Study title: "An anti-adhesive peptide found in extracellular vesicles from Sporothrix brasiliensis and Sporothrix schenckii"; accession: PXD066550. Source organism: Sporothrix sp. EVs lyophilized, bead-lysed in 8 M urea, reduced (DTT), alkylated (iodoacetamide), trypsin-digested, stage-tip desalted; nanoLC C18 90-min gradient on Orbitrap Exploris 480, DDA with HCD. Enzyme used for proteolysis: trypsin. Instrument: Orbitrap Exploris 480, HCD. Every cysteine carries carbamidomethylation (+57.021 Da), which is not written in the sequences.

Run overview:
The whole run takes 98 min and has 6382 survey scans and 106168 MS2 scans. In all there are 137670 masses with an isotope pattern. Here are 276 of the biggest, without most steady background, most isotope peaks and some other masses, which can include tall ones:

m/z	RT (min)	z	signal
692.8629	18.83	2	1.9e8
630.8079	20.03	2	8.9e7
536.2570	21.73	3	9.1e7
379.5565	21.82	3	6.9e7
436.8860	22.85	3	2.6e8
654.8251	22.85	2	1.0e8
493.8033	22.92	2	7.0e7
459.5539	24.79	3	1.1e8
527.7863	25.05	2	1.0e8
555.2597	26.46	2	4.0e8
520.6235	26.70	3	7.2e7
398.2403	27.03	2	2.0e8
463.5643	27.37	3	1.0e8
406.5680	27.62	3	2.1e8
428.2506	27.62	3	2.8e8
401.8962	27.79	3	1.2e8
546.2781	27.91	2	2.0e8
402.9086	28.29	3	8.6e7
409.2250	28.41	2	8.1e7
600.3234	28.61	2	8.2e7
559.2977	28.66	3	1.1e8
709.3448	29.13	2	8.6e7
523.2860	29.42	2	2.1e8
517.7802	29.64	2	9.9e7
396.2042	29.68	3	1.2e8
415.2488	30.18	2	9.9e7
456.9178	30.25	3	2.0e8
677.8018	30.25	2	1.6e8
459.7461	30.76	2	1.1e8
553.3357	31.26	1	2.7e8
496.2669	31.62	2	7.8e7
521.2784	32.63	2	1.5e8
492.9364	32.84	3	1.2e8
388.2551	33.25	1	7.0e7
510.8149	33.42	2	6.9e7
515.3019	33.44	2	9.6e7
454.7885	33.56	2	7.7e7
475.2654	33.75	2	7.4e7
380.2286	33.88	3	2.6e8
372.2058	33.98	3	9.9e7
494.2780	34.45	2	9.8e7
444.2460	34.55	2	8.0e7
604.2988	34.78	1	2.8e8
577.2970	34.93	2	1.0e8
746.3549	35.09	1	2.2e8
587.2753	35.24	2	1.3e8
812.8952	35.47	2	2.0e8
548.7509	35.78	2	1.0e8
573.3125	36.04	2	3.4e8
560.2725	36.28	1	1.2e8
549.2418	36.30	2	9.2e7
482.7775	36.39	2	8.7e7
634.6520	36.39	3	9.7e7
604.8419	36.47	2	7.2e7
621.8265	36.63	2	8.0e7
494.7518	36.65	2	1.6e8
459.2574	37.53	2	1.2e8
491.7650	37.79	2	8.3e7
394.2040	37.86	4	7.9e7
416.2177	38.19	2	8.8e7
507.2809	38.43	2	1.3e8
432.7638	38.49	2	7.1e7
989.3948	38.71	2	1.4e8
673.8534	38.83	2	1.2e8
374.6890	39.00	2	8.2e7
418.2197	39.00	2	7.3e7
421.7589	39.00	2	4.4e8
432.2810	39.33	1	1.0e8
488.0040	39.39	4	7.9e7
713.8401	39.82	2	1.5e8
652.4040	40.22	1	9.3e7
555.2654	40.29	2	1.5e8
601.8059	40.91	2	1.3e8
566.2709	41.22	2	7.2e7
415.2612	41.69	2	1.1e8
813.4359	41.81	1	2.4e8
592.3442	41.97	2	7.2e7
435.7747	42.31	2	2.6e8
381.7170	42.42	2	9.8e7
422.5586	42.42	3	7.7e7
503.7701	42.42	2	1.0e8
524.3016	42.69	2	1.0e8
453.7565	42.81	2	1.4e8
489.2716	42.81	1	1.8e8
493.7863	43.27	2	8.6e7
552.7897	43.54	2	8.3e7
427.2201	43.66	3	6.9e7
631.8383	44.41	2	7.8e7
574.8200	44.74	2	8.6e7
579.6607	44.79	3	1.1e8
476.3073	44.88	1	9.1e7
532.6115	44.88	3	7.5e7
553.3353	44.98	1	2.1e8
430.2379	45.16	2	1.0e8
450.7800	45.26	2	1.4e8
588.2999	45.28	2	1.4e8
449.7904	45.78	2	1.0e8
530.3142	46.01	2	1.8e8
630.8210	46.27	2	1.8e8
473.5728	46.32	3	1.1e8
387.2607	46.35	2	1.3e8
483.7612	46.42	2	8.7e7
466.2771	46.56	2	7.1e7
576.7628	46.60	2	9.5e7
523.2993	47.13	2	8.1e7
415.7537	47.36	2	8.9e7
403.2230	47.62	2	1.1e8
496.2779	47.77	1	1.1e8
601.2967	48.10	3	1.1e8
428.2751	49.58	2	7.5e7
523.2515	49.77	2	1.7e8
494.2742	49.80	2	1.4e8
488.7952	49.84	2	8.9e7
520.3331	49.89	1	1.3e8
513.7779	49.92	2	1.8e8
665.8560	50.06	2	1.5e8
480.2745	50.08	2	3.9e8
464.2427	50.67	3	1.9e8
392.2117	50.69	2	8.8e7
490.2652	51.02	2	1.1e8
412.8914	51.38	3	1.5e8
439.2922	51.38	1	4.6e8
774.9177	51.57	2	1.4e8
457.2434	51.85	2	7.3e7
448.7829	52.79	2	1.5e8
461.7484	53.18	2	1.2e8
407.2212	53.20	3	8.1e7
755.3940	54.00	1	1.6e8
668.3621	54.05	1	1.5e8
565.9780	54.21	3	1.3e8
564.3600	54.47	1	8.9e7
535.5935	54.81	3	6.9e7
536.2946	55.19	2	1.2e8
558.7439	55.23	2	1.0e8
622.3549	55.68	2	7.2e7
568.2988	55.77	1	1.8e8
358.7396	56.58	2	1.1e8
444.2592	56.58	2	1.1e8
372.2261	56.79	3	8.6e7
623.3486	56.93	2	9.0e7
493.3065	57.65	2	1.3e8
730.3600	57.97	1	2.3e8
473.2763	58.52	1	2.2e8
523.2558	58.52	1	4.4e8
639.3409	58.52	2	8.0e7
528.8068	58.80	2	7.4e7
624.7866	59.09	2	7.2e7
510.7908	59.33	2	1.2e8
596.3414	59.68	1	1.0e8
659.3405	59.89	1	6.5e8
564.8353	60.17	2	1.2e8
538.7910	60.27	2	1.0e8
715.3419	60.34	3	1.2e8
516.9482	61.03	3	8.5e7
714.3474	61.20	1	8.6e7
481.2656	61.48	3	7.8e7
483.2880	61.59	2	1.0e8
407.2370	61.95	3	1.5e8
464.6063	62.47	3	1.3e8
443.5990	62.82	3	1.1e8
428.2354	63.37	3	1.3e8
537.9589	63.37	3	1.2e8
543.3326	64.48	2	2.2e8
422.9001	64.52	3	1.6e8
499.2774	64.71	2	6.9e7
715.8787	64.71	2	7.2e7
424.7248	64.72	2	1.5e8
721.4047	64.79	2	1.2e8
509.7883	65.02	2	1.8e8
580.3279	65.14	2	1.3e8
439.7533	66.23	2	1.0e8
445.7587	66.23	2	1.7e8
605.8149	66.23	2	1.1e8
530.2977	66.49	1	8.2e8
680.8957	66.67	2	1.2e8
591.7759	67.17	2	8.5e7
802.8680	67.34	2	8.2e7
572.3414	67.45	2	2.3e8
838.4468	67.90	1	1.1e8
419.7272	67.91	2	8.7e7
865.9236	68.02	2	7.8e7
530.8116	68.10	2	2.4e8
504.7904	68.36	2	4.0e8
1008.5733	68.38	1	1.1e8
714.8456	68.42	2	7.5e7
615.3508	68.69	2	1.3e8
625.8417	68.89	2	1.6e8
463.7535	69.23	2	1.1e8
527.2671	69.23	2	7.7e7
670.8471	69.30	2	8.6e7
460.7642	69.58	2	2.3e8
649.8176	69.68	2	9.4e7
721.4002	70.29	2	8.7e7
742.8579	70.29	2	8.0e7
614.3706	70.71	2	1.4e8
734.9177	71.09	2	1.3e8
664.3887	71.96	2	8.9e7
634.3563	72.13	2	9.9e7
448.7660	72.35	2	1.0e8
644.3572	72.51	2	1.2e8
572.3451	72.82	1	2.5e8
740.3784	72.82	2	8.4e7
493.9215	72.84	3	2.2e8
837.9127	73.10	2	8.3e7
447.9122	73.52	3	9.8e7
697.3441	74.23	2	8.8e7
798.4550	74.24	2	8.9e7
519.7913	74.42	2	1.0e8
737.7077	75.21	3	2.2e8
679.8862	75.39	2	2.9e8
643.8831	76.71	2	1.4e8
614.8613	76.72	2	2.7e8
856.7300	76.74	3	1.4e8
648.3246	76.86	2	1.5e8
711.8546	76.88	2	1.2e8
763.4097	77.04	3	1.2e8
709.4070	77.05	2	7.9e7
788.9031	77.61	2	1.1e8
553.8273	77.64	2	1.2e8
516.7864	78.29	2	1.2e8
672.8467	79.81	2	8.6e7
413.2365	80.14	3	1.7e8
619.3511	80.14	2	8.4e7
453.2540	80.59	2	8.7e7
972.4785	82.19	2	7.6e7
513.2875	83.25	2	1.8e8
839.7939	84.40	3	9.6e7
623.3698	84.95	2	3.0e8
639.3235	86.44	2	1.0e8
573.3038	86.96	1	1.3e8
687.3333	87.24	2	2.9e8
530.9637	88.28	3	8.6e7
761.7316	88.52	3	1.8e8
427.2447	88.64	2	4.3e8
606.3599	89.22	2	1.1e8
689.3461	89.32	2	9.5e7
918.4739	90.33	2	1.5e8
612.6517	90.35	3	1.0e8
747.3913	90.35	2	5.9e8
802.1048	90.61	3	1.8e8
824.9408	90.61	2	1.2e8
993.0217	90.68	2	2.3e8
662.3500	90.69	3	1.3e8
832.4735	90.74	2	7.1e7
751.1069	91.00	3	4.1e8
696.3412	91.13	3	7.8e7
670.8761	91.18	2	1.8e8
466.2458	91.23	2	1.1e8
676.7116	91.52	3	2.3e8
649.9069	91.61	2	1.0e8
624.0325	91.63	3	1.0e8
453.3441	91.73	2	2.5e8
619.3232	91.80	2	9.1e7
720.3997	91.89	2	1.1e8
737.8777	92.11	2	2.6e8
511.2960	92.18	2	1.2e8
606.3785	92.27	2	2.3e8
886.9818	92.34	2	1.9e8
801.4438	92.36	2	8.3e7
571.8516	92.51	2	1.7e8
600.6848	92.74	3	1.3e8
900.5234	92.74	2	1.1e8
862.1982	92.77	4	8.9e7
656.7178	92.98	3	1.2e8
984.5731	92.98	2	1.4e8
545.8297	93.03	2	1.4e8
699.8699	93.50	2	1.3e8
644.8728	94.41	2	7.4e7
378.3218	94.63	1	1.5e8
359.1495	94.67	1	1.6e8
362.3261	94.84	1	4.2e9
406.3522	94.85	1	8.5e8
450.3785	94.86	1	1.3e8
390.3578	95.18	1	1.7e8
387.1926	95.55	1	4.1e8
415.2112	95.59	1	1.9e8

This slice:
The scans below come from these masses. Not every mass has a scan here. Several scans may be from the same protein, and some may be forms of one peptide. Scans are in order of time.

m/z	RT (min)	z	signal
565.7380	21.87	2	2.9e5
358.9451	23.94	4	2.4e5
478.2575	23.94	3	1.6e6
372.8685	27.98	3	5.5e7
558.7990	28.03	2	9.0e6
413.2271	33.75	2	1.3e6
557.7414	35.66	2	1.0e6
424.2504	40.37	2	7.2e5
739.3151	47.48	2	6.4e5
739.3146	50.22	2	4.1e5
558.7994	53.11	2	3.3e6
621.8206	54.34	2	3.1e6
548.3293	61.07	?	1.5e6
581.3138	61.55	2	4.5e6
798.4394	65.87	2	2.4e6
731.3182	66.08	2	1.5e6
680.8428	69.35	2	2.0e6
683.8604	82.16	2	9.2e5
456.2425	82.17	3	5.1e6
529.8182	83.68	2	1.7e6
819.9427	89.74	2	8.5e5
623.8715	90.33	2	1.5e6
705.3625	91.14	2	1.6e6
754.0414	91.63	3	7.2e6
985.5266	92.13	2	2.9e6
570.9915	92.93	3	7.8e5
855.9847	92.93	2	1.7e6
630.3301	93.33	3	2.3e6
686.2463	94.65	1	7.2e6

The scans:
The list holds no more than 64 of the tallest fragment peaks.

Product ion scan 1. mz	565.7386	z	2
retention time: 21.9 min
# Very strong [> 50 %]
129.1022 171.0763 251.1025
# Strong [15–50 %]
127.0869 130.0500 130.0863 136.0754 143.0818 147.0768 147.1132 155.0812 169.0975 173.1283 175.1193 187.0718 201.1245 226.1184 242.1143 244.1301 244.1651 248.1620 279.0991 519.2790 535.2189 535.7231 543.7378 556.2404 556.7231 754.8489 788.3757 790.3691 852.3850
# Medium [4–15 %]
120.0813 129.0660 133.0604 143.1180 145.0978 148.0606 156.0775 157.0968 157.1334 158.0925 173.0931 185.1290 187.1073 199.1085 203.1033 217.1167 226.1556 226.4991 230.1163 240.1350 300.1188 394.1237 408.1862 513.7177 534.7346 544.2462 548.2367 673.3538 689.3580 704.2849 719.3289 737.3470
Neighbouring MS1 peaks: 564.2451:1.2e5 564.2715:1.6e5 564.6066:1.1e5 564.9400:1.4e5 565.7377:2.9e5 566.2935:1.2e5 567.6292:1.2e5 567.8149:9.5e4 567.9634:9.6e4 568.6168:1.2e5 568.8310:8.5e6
Peak labels: [(129.1022, "y1-18"), (251.1025, "a2"), (136.0754, "immonium Y"), (147.1132, "y1"), (556.7231, "p-18^2"), (248.1620, "y2"), (788.3757, "y8-64"), (130.0863, "y1-17"), (852.3850, "y8"), (519.2790, "y5"), (279.0991, "b2"), (719.3289, "y7-18"), (673.3538, "y7-64"), (737.3470, "y7"), (394.1237, "b3")]
Possible identities:
1. DYDAM[Oxidation]GVDTK (secure, 98%)
Protein: RuvB-like helicase (RVB2, A0ABP0BD68, Sporothrix eucalyptigena)

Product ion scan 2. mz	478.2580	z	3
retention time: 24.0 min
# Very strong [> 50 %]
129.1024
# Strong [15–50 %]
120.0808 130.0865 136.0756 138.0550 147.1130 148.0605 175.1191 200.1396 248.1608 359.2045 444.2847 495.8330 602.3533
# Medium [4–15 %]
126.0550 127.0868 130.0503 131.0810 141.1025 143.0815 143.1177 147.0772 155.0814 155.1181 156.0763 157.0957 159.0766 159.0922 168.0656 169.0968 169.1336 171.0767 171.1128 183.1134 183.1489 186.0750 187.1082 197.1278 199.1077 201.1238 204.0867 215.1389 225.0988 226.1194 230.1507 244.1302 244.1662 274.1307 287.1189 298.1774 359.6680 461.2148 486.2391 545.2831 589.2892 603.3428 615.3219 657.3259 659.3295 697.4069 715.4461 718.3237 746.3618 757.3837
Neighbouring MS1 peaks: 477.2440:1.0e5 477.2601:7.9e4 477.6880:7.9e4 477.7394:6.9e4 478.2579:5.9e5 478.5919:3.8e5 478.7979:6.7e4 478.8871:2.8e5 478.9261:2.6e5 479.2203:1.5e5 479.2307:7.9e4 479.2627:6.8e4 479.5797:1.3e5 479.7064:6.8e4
Peak labels: [(129.1024, "y1-18"), (147.1130, "y1"), (200.1396, "a2"), (130.0865, "y1-17"), (248.1608, "y2"), (602.3533, "y6"), (444.2847, "y4"), (718.3237, "b6"), (359.6680, "b6^2"), (715.4461, "y7"), (486.2391, "b9-18^2"), (589.2892, "b5"), (298.1774, "internal PVT"), (230.1507, "y2-18")]
Possible identities:
1. NLHSHEISAPVTK (secure, 99%)
Protein: a variant or close relative of Dolichyl-phosphate-mannose--protein mannosyltransferase (PMT2_1, A0ABP0BMJ4, Sporothrix eucalyptigena)

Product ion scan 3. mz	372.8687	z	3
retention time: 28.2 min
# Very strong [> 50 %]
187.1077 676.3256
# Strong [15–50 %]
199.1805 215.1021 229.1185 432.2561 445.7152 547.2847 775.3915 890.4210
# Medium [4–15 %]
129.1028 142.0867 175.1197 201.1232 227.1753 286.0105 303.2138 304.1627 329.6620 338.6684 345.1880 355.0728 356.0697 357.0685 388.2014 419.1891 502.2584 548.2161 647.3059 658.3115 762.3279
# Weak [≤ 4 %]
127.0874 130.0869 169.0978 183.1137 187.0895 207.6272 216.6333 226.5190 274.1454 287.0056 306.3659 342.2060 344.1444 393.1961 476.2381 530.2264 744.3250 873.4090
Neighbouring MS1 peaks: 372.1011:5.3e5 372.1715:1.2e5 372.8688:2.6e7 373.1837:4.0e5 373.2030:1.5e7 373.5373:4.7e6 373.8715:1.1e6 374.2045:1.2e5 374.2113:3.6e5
Peak labels: [(432.2561, "y4"), (547.2847, "y5"), (775.3915, "y7"), (388.2014, "y7^2"), (175.1197, "y1"), (502.2584, "y9^2"), (274.1454, "y5^2"), (207.6272, "y4-18^2"), (342.2060, "b3"), (216.6333, "y4^2"), (344.1444, "internal LDD")]
Possible identities:
1. IEVLDDVASR (probable, 95%)
Protein: Dolichyl-phosphate-mannose--protein mannosyltransferase (PMT2_1, A0ABP0BMJ4, Sporothrix eucalyptigena)

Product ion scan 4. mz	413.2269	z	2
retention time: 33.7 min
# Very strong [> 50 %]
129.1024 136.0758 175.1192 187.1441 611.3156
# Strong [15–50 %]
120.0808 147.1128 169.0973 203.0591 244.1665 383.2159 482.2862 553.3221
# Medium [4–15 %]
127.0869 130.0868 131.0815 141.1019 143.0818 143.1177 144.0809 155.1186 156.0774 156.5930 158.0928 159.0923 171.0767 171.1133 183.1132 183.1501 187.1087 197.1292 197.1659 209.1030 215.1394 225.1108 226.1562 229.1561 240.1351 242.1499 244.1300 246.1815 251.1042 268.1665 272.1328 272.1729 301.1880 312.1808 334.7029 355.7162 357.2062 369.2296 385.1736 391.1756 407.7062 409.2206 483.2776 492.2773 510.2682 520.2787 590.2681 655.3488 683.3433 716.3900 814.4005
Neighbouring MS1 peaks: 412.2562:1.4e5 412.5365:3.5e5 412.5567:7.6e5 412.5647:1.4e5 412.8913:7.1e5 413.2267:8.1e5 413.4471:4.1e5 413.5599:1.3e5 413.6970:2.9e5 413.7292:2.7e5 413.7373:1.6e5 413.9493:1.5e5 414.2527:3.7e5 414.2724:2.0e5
Peak labels: [(187.1441, "a2"), (175.1192, "y1"), (611.3156, "y5"), (120.0808, "immonium F"), (215.1394, "b2"), (158.0928, "y1-17"), (510.2682, "y4"), (409.2206, "y3"), (197.1292, "b2-18")]
Possible identities:
1. TLTTSFR (probable, 95%)
Protein: Dolichyl-phosphate-mannose--protein mannosyltransferase (PMT2_1, A0ABP0BMJ4, Sporothrix eucalyptigena)
Probable second peptide in the scan: KIDYYAVAHR/3 at m/z 412.56, with y2 312.1808, y3 383.2159, y4 482.2862, b4 520.2787, y5 553.3221, b5 683.3433, y6 716.3900

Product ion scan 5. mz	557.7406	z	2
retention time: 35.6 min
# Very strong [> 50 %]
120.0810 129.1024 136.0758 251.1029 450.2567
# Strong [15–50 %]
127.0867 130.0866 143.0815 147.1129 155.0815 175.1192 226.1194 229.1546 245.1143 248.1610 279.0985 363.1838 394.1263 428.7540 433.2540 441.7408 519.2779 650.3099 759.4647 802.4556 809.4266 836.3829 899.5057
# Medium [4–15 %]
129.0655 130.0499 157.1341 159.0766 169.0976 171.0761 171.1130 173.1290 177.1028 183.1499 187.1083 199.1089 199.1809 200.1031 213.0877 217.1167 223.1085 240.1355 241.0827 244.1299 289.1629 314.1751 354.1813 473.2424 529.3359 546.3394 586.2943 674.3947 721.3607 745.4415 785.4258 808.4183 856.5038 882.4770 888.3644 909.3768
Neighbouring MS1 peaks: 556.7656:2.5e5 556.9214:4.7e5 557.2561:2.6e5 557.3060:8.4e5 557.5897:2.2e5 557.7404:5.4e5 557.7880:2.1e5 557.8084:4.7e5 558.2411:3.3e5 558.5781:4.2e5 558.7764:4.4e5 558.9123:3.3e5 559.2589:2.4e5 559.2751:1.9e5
Relative to scan 1, this peptide measures about 16.00 Da lighter. The peaks in common include scan 1's b2, b3, y1, y2 and y5. Shifted by that mass: that scan's y7 to 721.3607, y8 to 836.3829.
Peak labels: [(251.1029, "a2"), (129.1024, "y1-18"), (136.0758, "immonium Y"), (147.1129, "y1"), (836.3829, "y8"), (248.1610, "y2"), (519.2779, "y5"), (130.0866, "y1-17"), (279.0985, "b2"), (650.3099, "y6"), (394.1263, "b3"), (363.1838, "y3"), (721.3607, "y7")]
Possible identities:
1. DYDAMGVDTK (secure, 99%)
Protein: RuvB-like helicase (RVB2, A0ABP0BD68, Sporothrix eucalyptigena)

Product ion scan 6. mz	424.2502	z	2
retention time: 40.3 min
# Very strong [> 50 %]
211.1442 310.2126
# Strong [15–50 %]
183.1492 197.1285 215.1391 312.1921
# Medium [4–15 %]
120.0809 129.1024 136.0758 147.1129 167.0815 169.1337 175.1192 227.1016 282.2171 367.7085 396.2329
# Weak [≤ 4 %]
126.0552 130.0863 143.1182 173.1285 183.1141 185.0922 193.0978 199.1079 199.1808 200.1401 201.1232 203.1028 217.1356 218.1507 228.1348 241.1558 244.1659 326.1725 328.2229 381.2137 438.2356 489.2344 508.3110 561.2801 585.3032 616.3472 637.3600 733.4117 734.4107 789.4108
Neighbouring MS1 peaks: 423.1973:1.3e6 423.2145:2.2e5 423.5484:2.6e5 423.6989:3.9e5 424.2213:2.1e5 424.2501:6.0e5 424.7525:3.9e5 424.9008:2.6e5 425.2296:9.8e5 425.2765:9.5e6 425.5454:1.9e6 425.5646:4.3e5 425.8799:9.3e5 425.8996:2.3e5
Peak labels: [(211.1442, "b2"), (183.1492, "a2"), (312.1921, "a3"), (129.1024, "y1-18"), (136.0758, "immonium Y"), (147.1129, "y1"), (367.7085, "y6^2"), (227.1016, "internal PE"), (130.0863, "y1-17"), (734.4107, "y6"), (637.3600, "y5"), (326.1725, "internal PEV"), (489.2344, "internal PEVY"), (199.1079, "internal PE-28"), (508.3110, "y4")]
Possible identities:
1. IPEVYVK (probable, 90%)
Protein: LSM complex subunit LSM4 (LSM4, A0ABP0B6Q5, Sporothrix eucalyptigena)

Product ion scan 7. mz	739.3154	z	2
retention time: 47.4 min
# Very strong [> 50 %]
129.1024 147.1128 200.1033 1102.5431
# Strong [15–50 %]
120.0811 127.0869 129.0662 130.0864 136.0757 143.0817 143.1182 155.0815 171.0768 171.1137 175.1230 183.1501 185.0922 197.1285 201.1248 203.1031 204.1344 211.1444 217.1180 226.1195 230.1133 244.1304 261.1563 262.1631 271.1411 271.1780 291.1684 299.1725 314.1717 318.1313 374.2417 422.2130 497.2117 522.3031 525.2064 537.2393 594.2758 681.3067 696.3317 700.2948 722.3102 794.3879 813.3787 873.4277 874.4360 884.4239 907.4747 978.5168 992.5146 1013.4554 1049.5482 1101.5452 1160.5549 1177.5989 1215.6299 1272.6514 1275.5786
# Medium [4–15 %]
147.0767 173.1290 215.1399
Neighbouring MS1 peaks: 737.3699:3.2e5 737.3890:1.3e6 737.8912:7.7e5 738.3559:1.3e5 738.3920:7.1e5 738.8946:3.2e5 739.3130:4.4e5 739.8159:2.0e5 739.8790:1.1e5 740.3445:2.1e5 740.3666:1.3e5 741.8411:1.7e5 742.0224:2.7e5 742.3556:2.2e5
Peak labels: [(129.1024, "y1-18"), (147.1128, "y1"), (314.1717, "internal EAI"), (130.0864, "y1-17"), (422.2130, "y4"), (700.2948, "y6"), (884.4239, "y8"), (813.3787, "y7"), (1013.4554, "y9"), (136.0757, "immonium Y"), (203.1031, "b2"), (217.1180, "y2-17"), (537.2393, "y5"), (291.1684, "y3"), (185.0922, "b2-18"), (318.1313, "b3")]
Possible identities:
1. TTDM[Oxidation]EAIYDMGSK (secure, 99%)
Protein: RuvB-like helicase (RVB2, A0ABP0BD68, Sporothrix eucalyptigena)

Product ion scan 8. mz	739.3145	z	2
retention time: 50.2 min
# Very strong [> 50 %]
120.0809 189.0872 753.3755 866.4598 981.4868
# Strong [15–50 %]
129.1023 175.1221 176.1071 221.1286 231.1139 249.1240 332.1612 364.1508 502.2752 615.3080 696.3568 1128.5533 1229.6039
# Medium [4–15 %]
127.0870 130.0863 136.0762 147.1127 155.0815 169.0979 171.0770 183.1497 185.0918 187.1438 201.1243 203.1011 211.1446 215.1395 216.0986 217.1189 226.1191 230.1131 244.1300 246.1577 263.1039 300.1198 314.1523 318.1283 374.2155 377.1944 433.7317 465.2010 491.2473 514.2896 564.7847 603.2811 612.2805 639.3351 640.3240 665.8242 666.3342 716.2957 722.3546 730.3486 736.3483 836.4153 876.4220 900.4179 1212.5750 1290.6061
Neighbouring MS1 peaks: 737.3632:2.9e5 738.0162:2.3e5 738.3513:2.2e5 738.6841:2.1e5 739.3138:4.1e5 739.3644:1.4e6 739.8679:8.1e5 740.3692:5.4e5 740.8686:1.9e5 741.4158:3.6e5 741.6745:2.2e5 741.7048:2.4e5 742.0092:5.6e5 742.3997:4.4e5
Same precursor as scan 7, but 3 min later. A modification may sit on another residue here, which would move the fragments between the two sites. Recurring here: scan 7's b2, b3 and y1.
Peak labels: [(129.1023, "y1-18"), (185.0918, "b2-18"), (203.1011, "b2"), (130.0863, "y1-17"), (136.0762, "immonium Y"), (147.1127, "y1"), (716.2957, "y6"), (318.1283, "b3"), (836.4153, "y8-64"), (300.1198, "b3-18"), (217.1189, "y2-17"), (900.4179, "y8")]
Possible identities:
1. TTDMEAIYDM[Oxidation]GSK (probable, 90%)
Protein: RuvB-like helicase (RVB2, A0ABP0BD68, Sporothrix eucalyptigena)

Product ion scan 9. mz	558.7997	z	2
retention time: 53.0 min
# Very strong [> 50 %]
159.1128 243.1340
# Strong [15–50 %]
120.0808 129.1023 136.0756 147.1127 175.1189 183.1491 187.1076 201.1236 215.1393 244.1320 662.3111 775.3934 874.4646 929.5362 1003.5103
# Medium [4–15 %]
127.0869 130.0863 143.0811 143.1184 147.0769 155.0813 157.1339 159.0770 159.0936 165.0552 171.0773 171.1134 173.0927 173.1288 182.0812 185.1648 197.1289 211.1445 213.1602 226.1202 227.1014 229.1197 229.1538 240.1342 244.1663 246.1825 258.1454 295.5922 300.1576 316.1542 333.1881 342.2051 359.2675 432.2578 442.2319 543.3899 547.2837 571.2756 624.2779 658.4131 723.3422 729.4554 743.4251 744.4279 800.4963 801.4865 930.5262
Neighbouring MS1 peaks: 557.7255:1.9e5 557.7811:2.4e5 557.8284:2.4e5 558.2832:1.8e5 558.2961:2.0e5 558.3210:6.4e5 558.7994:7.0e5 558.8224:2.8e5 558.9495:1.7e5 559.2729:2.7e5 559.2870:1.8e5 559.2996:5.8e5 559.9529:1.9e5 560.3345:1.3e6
Same neutral mass as scan 3, in a different charge state, but 25 min later. The peaks in common include scan 3's b3, y1, y4, y5 and y7.
Peak labels: [(243.1340, "b2"), (874.4646, "y8"), (215.1393, "a2"), (775.3934, "y7"), (662.3111, "y6"), (175.1189, "y1"), (1003.5103, "y9"), (432.2578, "y4"), (547.2837, "y5"), (342.2051, "b3"), (240.1342, "internal VAS-18"), (258.1454, "internal VAS"), (333.1881, "y3")]
Possible identities:
1. IEVLDDVASR (secure, 99%)
Protein: Dolichyl-phosphate-mannose--protein mannosyltransferase (PMT2_1, A0ABP0BMJ4, Sporothrix eucalyptigena)

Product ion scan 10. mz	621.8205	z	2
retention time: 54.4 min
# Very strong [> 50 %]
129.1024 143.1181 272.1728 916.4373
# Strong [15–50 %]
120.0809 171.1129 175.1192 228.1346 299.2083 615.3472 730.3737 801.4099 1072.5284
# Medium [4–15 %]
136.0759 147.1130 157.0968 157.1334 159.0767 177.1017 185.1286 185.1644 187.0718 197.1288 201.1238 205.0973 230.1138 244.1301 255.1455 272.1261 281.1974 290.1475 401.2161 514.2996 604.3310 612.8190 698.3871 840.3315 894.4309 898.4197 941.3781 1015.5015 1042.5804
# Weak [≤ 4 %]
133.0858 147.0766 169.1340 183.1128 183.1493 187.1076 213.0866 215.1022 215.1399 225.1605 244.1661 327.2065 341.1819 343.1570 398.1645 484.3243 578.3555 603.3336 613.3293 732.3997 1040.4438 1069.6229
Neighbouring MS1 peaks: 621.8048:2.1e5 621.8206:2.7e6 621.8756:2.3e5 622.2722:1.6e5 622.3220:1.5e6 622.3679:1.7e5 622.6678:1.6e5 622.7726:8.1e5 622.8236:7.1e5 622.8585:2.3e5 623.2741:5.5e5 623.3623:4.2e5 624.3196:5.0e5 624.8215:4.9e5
Peak labels: [(916.4373, "y8"), (129.1024, "internal GV-28"), (143.1181, "a2"), (272.1728, "y2"), (228.1346, "b3"), (1072.5284, "y10"), (801.4099, "y7"), (615.3472, "y5"), (171.1129, "b2"), (730.3737, "y6"), (175.1192, "y1"), (299.2083, "a4"), (157.0968, "internal GV"), (255.1455, "y2-17"), (1015.5015, "y9"), (272.1261, "internal GVD"), (514.2996, "y4"), (401.2161, "y3"), (612.8190, "p-18^2"), (159.0767, "internal DA-28"), (197.1288, "internal TL-18"), (187.0718, "internal DA"), (898.4197, "y8-18"), (215.1399, "internal TL"), (187.1076, "internal VD-28"), (215.1022, "internal VD"), (327.2065, "b4")]
Possible identities:
1. GLGVDADTLEPR (secure, 99%)
Protein: RuvB-like helicase (RVB2, A0ABP0BD68, Sporothrix eucalyptigena)

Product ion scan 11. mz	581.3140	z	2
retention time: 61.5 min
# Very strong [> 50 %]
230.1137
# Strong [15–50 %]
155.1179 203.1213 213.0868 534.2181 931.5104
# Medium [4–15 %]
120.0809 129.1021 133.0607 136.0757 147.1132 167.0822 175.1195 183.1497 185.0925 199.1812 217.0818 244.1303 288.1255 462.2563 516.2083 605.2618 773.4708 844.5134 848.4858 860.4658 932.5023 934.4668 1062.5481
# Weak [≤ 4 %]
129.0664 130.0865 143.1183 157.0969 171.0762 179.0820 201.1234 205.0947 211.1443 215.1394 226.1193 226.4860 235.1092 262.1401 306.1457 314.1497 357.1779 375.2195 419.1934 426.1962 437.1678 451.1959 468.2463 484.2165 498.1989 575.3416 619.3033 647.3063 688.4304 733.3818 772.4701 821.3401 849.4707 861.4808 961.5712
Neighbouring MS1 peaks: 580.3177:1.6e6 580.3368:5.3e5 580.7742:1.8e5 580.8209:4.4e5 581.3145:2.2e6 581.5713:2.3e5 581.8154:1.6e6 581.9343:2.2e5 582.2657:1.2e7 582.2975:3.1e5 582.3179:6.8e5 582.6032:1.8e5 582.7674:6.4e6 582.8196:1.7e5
Peak labels: [(203.1213, "a2"), (931.5104, "y9"), (462.2563, "y4"), (860.4658, "y8"), (129.1021, "y1-18"), (147.1132, "y1"), (244.1303, "y2-18"), (1062.5481, "y10"), (130.0865, "y1-17"), (575.3416, "y5"), (262.1401, "y2"), (375.2195, "y3"), (688.4304, "y6")]
Possible identities:
1. VMAGDIISIDK (secure, 99%)
Protein: RuvB-like helicase (RVB2, A0ABP0BD68, Sporothrix eucalyptigena)

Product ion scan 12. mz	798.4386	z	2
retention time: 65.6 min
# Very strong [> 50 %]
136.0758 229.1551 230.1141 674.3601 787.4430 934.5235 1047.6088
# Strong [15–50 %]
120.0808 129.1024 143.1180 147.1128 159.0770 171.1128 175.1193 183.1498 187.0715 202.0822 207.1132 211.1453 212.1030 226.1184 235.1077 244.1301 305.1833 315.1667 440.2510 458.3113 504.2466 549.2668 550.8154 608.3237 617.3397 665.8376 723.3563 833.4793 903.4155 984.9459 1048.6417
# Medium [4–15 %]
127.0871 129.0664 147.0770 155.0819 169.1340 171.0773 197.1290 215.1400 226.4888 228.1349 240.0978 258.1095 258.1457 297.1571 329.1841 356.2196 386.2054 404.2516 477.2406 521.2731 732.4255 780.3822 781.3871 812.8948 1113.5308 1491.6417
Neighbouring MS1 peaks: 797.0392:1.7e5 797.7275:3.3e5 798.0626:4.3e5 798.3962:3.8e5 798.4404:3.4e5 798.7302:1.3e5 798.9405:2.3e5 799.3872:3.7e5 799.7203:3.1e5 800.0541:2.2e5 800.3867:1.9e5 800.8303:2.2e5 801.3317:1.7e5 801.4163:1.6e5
Peak labels: [(934.5235, "y9"), (136.0758, "immonium Y"), (1047.6088, "y10"), (129.1024, "y1-18"), (235.1077, "b2"), (207.1132, "a2"), (147.1128, "y1"), (315.1667, "internal SNL"), (305.1833, "y3"), (833.4793, "y8"), (549.2668, "b5"), (521.2731, "a5"), (732.4255, "y7"), (404.2516, "y4"), (297.1571, "internal SNL-18"), (258.1457, "internal VSA"), (329.1841, "internal SQL"), (386.2054, "internal ASNL")]
Possible identities:
1. YASNLITTSQLVSAK (secure, 99%)
Protein: RuvB-like helicase (RVB2, A0ABP0BD68, Sporothrix eucalyptigena)

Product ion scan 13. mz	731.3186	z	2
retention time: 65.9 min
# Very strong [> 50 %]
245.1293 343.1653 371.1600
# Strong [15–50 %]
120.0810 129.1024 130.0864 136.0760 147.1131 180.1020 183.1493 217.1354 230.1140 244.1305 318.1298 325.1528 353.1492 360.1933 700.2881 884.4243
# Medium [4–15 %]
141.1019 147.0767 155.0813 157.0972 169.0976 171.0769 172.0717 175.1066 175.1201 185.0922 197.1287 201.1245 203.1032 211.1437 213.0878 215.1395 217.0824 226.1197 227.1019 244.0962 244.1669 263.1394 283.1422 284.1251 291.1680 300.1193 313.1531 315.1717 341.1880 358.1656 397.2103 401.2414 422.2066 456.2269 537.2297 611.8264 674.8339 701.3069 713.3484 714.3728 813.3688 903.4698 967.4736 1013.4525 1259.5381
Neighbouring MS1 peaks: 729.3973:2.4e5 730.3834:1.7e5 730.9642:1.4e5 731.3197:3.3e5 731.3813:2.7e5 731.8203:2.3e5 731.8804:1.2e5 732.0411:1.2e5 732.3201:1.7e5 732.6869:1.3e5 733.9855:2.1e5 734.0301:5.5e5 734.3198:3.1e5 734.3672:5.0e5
Relative to scan 8, this peptide measures about 15.99 Da lighter. Shared peaks include scan 8's b2, b3 and y1. Moved by the same mass: that scan's y6 to 700.2881, y8 to 884.4243.
Peak labels: [(129.1024, "y1-18"), (130.0864, "y1-17"), (136.0760, "immonium Y"), (318.1298, "b3"), (884.4243, "y8"), (147.1131, "y1"), (700.2881, "y6"), (422.2066, "y4"), (300.1193, "b3-18"), (185.0922, "b2-18"), (1013.4525, "y9"), (203.1032, "b2"), (1259.5381, "y11"), (175.1066, "a2"), (813.3688, "y7"), (291.1680, "y3"), (537.2297, "y5")]
Possible identities:
1. TTDMEAIYDMGSK (secure, 99%)
Protein: RuvB-like helicase (RVB2, A0ABP0BD68, Sporothrix eucalyptigena)

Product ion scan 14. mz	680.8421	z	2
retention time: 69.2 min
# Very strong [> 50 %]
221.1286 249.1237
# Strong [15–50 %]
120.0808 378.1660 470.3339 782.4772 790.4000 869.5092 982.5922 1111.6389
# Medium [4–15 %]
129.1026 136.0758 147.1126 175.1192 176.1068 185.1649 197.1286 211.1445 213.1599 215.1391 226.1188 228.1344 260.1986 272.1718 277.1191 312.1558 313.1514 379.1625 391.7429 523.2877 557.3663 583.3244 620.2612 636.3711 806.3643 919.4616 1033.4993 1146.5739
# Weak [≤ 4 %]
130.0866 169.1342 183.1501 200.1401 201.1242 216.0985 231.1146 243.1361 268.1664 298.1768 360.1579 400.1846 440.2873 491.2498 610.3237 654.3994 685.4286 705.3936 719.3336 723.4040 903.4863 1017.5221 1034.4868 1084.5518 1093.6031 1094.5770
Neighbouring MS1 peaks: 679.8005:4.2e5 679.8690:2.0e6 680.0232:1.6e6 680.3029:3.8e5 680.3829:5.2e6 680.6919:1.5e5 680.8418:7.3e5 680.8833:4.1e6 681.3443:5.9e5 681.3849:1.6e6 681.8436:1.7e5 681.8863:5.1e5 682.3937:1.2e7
Peak labels: [(790.4000, "y6"), (120.0808, "immonium F"), (175.1192, "y1"), (1017.5221, "y8"), (903.4863, "y7")]
Possible identities:
1. AGNTNLPQWGFR (uncertain, 45%)
Protein: Dolichyl-phosphate-mannose--protein mannosyltransferase (PMT2_1, A0ABP0BMJ4, Sporothrix eucalyptigena), if the peptide is right

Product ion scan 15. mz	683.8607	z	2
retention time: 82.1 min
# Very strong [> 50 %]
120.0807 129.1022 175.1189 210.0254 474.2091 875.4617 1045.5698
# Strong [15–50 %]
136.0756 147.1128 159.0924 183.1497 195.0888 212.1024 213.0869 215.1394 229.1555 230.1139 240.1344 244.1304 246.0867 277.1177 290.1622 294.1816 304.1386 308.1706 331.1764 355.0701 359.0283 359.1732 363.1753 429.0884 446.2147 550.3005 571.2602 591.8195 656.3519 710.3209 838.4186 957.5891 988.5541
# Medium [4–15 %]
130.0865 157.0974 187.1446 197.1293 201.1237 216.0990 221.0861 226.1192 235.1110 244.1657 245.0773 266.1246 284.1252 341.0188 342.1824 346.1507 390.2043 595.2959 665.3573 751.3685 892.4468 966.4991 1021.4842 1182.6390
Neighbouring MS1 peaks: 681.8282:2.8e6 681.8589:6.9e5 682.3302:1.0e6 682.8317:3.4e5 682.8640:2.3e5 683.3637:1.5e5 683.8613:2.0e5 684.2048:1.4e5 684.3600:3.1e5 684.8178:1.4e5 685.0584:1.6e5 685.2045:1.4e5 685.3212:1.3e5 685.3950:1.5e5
Peak labels: [(875.4617, "y7"), (120.0807, "immonium F"), (1045.5698, "y9"), (175.1189, "y1"), (591.8195, "y10^2"), (308.1706, "internal HGL"), (304.1386, "b3-18"), (550.3005, "y4"), (988.5541, "y8"), (157.0974, "a2"), (1182.6390, "y10")]
Possible identities:
1. SPHGLPLDFLDR (secure, 99%)
Protein: RuvB-like helicase (RVB2, A0ABP0BD68, Sporothrix eucalyptigena)

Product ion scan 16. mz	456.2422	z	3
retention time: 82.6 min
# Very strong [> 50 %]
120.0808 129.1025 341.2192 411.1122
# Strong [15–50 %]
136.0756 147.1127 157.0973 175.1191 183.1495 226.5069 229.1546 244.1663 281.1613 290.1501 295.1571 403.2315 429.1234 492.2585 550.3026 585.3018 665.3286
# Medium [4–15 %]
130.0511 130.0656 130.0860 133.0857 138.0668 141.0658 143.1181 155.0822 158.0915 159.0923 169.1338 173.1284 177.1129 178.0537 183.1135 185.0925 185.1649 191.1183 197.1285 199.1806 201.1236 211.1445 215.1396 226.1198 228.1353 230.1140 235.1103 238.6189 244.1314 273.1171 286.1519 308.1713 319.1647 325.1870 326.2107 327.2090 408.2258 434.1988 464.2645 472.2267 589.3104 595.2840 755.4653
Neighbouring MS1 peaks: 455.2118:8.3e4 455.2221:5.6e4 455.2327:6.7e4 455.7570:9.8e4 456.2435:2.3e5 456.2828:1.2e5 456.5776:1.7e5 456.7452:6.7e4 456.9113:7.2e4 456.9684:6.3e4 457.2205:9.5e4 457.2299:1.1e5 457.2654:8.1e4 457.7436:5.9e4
Peak labels: [(120.0808, "immonium F"), (175.1191, "y1"), (665.3286, "y5"), (550.3026, "y4"), (492.2585, "b5"), (403.2315, "y3"), (295.1571, "b6^2"), (290.1501, "y2"), (157.0973, "a2"), (308.1713, "internal HGL"), (273.1171, "y2-17"), (158.0915, "y1-17"), (286.1519, "b6-18^2"), (464.2645, "a5"), (589.3104, "b6"), (185.0925, "b2")]
Possible identities:
1. SPHGLPLDFLDR (secure, 99%)
Protein: RuvB-like helicase (RVB2, A0ABP0BD68, Sporothrix eucalyptigena)

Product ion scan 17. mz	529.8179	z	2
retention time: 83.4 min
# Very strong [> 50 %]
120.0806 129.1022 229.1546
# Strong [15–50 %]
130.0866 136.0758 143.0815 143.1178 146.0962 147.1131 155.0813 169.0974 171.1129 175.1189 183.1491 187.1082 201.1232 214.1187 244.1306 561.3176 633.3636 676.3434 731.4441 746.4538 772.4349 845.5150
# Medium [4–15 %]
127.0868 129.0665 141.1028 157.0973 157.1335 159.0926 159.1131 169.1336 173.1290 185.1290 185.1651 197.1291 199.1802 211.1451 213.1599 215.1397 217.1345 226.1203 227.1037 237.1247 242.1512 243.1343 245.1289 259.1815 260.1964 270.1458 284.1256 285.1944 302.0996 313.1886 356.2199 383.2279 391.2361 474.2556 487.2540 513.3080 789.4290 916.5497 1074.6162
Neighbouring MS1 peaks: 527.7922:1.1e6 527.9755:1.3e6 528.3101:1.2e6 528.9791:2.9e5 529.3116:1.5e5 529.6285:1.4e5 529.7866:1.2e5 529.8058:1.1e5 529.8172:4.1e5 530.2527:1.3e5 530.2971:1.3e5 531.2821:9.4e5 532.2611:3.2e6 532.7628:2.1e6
Peak labels: [(129.1022, "y1-18"), (143.0815, "b2"), (214.1187, "b3"), (746.4538, "y6"), (147.1131, "y1"), (633.3636, "y5"), (130.0866, "y1-17"), (845.5150, "y7"), (916.5497, "y8"), (391.2361, "y3"), (260.1964, "y2"), (356.2199, "internal ILE"), (285.1944, "a4"), (313.1886, "b4"), (242.1512, "internal AAV")]
Possible identities:
1. AAAVILEMIK (secure, 99%)
Protein: RuvB-like helicase (RVB2, A0ABP0BD68, Sporothrix eucalyptigena)

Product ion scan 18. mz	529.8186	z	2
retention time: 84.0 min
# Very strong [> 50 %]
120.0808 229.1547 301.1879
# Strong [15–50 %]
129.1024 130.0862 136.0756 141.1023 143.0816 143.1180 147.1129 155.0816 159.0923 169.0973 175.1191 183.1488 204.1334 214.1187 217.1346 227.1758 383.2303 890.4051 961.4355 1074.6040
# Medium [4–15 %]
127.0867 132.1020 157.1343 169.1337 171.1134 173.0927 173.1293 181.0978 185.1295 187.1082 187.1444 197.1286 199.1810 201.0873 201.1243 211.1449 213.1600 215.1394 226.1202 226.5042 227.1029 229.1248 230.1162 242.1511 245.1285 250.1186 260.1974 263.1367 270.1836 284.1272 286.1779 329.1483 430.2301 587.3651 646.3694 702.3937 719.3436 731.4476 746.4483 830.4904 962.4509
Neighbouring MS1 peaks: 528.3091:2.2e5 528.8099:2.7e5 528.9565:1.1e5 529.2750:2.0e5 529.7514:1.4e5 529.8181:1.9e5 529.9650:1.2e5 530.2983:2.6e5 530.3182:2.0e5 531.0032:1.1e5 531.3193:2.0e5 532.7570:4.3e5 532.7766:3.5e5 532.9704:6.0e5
Same precursor as scan 17. Shared peaks include that scan's b2, b3, y1, y2 and y6.
Peak labels: [(129.1024, "y1-18"), (147.1129, "y1"), (143.0816, "b2"), (214.1187, "b3"), (130.0862, "y1-17"), (746.4483, "y6"), (260.1974, "y2")]
Possible identities:
1. AAAVILEMIK (probable, 90%)
Protein: RuvB-like helicase (RVB2, A0ABP0BD68, Sporothrix eucalyptigena)

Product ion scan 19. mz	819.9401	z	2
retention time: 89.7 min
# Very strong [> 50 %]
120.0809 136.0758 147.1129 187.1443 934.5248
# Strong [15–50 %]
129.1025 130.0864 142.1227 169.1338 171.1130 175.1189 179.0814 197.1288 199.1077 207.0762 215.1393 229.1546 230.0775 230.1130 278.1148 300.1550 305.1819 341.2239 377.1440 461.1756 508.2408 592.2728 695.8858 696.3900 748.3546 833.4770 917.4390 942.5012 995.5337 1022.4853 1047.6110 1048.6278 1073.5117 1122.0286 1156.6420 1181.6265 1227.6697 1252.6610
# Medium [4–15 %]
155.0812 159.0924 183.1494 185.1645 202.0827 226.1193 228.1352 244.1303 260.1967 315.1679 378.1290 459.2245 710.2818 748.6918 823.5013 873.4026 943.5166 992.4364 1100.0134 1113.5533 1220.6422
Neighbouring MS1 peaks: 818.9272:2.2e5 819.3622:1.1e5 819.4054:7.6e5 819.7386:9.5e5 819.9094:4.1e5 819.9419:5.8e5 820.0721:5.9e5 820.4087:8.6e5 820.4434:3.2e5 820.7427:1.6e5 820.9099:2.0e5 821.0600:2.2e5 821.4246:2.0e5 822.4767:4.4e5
Against scan 12, this peptide measures about 43.00 Da heavier. Recurring here: scan 12's y1, y3, y8, y9 and y10. Moved by the same mass: that scan's b2 to 278.1148, b5 to 592.2728.
Peak labels: [(136.0758, "immonium Y"), (147.1129, "y1"), (934.5248, "y9"), (129.1025, "y1-18"), (1047.6110, "y10"), (592.2728, "b5"), (130.0864, "y1-17"), (278.1148, "b2"), (207.0762, "b1"), (305.1819, "y3"), (179.0814, "a1"), (833.4770, "y8"), (461.1756, "b4-18"), (315.1679, "internal SNL")]
Possible identities:
1. [Carbamyl]-YASNLITTSQLVSAK (probable, 90%)
Protein: RuvB-like helicase (RVB2, A0ABP0BD68, Sporothrix eucalyptigena)

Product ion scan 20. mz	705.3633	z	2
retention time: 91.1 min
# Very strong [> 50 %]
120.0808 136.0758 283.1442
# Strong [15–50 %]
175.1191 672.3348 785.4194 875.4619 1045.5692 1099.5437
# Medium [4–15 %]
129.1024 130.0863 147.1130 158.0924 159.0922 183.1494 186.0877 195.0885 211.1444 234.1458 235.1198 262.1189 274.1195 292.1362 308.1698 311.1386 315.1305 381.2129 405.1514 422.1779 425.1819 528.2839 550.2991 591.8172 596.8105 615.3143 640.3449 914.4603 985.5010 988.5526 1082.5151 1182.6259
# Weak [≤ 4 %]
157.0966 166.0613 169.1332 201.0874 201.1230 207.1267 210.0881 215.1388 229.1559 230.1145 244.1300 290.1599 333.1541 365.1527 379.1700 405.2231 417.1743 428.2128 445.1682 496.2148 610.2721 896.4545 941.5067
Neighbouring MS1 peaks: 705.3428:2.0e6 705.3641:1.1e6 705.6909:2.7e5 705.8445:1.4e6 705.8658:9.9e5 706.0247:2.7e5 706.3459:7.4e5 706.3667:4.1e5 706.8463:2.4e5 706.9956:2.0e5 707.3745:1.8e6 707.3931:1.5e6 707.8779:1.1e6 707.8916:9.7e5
Compared with scan 15, the neutral mass is about 43.01 Da heavier. Shared peaks include scan 15's y1, y4, y7, y8, y9, y10 and y10^2.
Peak labels: [(120.0808, "immonium F"), (875.4619, "y7"), (1045.5692, "y9"), (175.1191, "y1"), (591.8172, "y10^2"), (550.2991, "y4"), (422.1779, "b4"), (988.5526, "y8"), (1182.6259, "y10"), (158.0924, "y1-17"), (640.3449, "y11^2"), (308.1698, "internal HGL"), (405.2231, "internal PHGL"), (210.0881, "b2-18"), (365.1527, "b3")]
Possible identities:
1. [Carbamyl]-SPHGLPLDFLDR (favoured, 75%)
Protein: RuvB-like helicase (RVB2, A0ABP0BD68, Sporothrix eucalyptigena), if the peptide is right

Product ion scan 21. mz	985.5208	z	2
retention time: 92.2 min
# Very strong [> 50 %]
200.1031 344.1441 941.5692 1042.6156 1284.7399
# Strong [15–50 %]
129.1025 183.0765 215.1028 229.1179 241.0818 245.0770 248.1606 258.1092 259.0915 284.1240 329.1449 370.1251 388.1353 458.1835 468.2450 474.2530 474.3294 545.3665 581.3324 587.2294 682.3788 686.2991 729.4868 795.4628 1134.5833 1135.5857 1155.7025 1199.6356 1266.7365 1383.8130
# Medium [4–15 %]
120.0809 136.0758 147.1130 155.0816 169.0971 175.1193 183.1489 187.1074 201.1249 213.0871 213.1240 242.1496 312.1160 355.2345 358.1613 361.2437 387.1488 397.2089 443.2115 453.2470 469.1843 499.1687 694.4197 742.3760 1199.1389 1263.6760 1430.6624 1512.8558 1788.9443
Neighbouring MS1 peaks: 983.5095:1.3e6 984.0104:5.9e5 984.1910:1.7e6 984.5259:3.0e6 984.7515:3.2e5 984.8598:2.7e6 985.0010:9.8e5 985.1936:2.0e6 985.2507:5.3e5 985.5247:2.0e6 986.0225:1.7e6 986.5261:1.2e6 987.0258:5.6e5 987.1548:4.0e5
Peak labels: [(941.5692, "y9"), (200.1031, "b2"), (1042.6156, "y10"), (1284.7399, "y12"), (1155.7025, "y11"), (329.1449, "b3"), (388.1353, "internal EEE"), (129.1025, "y1-18"), (259.0915, "internal EE"), (1383.8130, "y13"), (370.1251, "internal EEE-18"), (183.0765, "b2-17"), (581.3324, "internal PDALAL"), (587.2294, "b5"), (248.1606, "y2"), (241.0818, "internal EE-18"), (545.3665, "y5"), (458.1835, "b4"), (474.3294, "y4"), (229.1179, "internal EV"), (284.1240, "internal PDA"), (468.2450, "internal PDALA"), (258.1092, "internal QE"), (686.2991, "b6"), (729.4868, "y7"), (1266.7365, "y12-18"), (147.1130, "y1"), (397.2089, "internal PDAL"), (1512.8558, "y14"), (361.2437, "y3"), (358.1613, "internal EEV"), (201.1249, "internal EV-28"), (213.0871, "internal PD"), (312.1160, "b3-17"), (387.1488, "internal QEE")]
Possible identities:
1. AQEEEVELTPDALALLTK (secure, 99%)
Protein: RuvB-like helicase (RVB2, A0ABP0BD68, Sporothrix eucalyptigena)

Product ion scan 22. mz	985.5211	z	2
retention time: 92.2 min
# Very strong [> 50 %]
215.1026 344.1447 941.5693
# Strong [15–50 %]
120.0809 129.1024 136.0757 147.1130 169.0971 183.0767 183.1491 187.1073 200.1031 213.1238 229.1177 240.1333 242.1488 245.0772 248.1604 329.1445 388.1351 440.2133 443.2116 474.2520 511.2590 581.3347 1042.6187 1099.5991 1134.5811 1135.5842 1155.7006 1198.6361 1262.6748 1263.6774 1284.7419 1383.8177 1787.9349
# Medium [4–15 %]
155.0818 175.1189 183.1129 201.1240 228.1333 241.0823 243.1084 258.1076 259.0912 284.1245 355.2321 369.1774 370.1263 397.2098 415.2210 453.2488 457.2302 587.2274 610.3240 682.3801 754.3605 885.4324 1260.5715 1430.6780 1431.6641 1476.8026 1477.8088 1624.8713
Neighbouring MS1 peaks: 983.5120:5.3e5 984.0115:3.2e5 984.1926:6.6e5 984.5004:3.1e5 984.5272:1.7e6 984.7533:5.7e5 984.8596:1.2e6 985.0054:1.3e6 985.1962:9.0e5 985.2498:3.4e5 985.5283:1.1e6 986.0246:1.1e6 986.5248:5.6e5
Same precursor as scan 21 and at about the same time. Recurring here: that scan's b5, y1, y2, y9, y10, y11, y12 and y13.
Peak labels: [(941.5693, "y9"), (129.1024, "y1-18"), (200.1031, "b2"), (1042.6187, "y10"), (1284.7419, "y12"), (1155.7006, "y11"), (248.1604, "y2"), (147.1130, "y1"), (329.1445, "b3"), (1383.8177, "y13"), (183.0767, "b2-17"), (388.1351, "internal EEE"), (397.2098, "internal PDAL"), (284.1245, "internal PDA"), (1624.8713, "y15-17"), (370.1263, "internal EEE-18"), (587.2274, "b5")]
Possible identities:
1. AQEEEVELTPDALALLTK (secure, 99%)
Protein: RuvB-like helicase (RVB2, A0ABP0BD68, Sporothrix eucalyptigena)
Probable second peptide in the scan: VDEVLGPINQVYFTIKPSEGIQAASFK/3 at m/z 984.20, with b2 215.1026, b3 344.1447, b4 443.2116, y11 1134.5811, y12 1262.6748, y14 1476.8026

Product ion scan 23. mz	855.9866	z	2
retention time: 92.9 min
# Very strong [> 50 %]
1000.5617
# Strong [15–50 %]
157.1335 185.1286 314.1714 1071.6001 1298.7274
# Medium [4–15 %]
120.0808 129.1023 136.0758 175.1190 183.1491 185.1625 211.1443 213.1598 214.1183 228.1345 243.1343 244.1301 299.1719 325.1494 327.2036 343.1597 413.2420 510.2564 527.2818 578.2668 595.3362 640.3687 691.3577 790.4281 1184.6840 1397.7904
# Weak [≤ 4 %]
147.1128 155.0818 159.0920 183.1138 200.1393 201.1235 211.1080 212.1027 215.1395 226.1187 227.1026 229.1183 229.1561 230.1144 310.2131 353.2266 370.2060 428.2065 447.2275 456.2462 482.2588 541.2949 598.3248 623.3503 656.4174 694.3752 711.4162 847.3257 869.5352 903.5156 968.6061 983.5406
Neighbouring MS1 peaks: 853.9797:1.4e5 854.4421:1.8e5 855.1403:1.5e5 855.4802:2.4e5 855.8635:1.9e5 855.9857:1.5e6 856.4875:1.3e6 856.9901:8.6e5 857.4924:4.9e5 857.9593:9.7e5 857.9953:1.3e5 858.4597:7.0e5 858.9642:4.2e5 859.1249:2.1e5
Peak labels: [(1000.5617, "y9"), (1071.6001, "y10"), (185.1286, "b2"), (1298.7274, "y12"), (314.1714, "b3"), (157.1335, "a2"), (1184.6840, "y11"), (175.1190, "y1"), (228.1345, "internal NL"), (510.2564, "b5-17"), (299.1719, "internal NLA"), (183.1491, "internal PI-28"), (1397.7904, "y13"), (691.3577, "y6"), (640.3687, "b6"), (578.2668, "y5"), (211.1443, "internal PI"), (790.4281, "y7"), (343.1597, "internal EVN"), (527.2818, "b5"), (213.1598, "internal IV"), (214.1183, "internal VN"), (325.1494, "internal EVN-18"), (327.2036, "internal VNL"), (413.2420, "b4"), (243.1343, "internal LE"), (201.1235, "internal EV-28"), (215.1395, "internal LE-28"), (447.2275, "y4"), (983.5406, "y9-17"), (310.2131, "internal PIV"), (456.2462, "internal LEVN"), (200.1393, "internal NL-28"), (229.1183, "internal EV"), (694.3752, "b7-17"), (211.1080, "internal EV-18"), (903.5156, "y8")]
Possible identities:
1. ALEVNLAPIVIMASNR (secure, 99%)
Protein: RuvB-like helicase (RVB2, A0ABP0BD68, Sporothrix eucalyptigena)

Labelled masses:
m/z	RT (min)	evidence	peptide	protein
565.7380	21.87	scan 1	DYDAM[Oxidation]GVDTK	RVB2
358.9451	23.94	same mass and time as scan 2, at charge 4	NLHSHEISAPVTK	a variant or close relative of Dolichyl-phosphate-mannose--protein mannosyltransferase (A0ABP0BMJ4)
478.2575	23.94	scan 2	NLHSHEISAPVTK	a variant or close relative of Dolichyl-phosphate-mannose--protein mannosyltransferase (A0ABP0BMJ4)
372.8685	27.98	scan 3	IEVLDDVASR	Dolichyl-phosphate-mannose--protein mannosyltransferase (A0ABP0BMJ4)
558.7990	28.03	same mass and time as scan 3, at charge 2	IEVLDDVASR	Dolichyl-phosphate-mannose--protein mannosyltransferase (A0ABP0BMJ4)
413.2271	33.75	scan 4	TLTTSFR	Dolichyl-phosphate-mannose--protein mannosyltransferase (A0ABP0BMJ4)
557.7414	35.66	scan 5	DYDAMGVDTK	RVB2
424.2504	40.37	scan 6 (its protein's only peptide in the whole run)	IPEVYVK	LSM4 (rests on one peptide)
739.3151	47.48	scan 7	TTDM[Oxidation]EAIYDMGSK	RVB2
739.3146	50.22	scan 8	TTDMEAIYDM[Oxidation]GSK	RVB2
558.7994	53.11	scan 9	IEVLDDVASR	Dolichyl-phosphate-mannose--protein mannosyltransferase (A0ABP0BMJ4)
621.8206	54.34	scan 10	GLGVDADTLEPR	RVB2
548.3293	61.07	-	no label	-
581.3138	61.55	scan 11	VMAGDIISIDK	RVB2
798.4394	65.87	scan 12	YASNLITTSQLVSAK	RVB2
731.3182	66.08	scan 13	TTDMEAIYDMGSK	RVB2
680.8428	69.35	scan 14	AGNTNLPQWGFR (only a guess)	Dolichyl-phosphate-mannose--protein mannosyltransferase (A0ABP0BMJ4), if the peptide is right
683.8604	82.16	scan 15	SPHGLPLDFLDR	RVB2
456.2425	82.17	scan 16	SPHGLPLDFLDR	RVB2
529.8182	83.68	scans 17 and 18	AAAVILEMIK	RVB2
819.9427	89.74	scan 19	[Carbamyl]-YASNLITTSQLVSAK	RVB2
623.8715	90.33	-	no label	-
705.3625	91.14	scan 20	[Carbamyl]-SPHGLPLDFLDR (uncertain)	RVB2, if the peptide is right
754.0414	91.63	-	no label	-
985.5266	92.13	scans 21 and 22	AQEEEVELTPDALALLTK	RVB2
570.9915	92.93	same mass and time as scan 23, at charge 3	ALEVNLAPIVIMASNR	RVB2
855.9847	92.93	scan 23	ALEVNLAPIVIMASNR	RVB2
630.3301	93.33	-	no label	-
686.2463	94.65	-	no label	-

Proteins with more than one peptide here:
- Scans 1, 5, 7, 8, 10, 11, 12, 13, 15, 16, 17, 18, 19, 21, 22 and 23: 9 peptides of RuvB-like helicase (RVB2, A0ABP0BD68, Sporothrix eucalyptigena). These scans cover residues 28-39, 54-63, 163-175, 185-195, 212-221, 313-328, 340-351, 373-390 and 399-413 of its 470 residues. Scan 20 may belong here too.
- Scans 2, 3, 4 and 9: 3 peptides of Dolichyl-phosphate-mannose--protein mannosyltransferase (PMT2_1, A0ABP0BMJ4, Sporothrix eucalyptigena) or of its close relatives. Scan 14 may belong here too.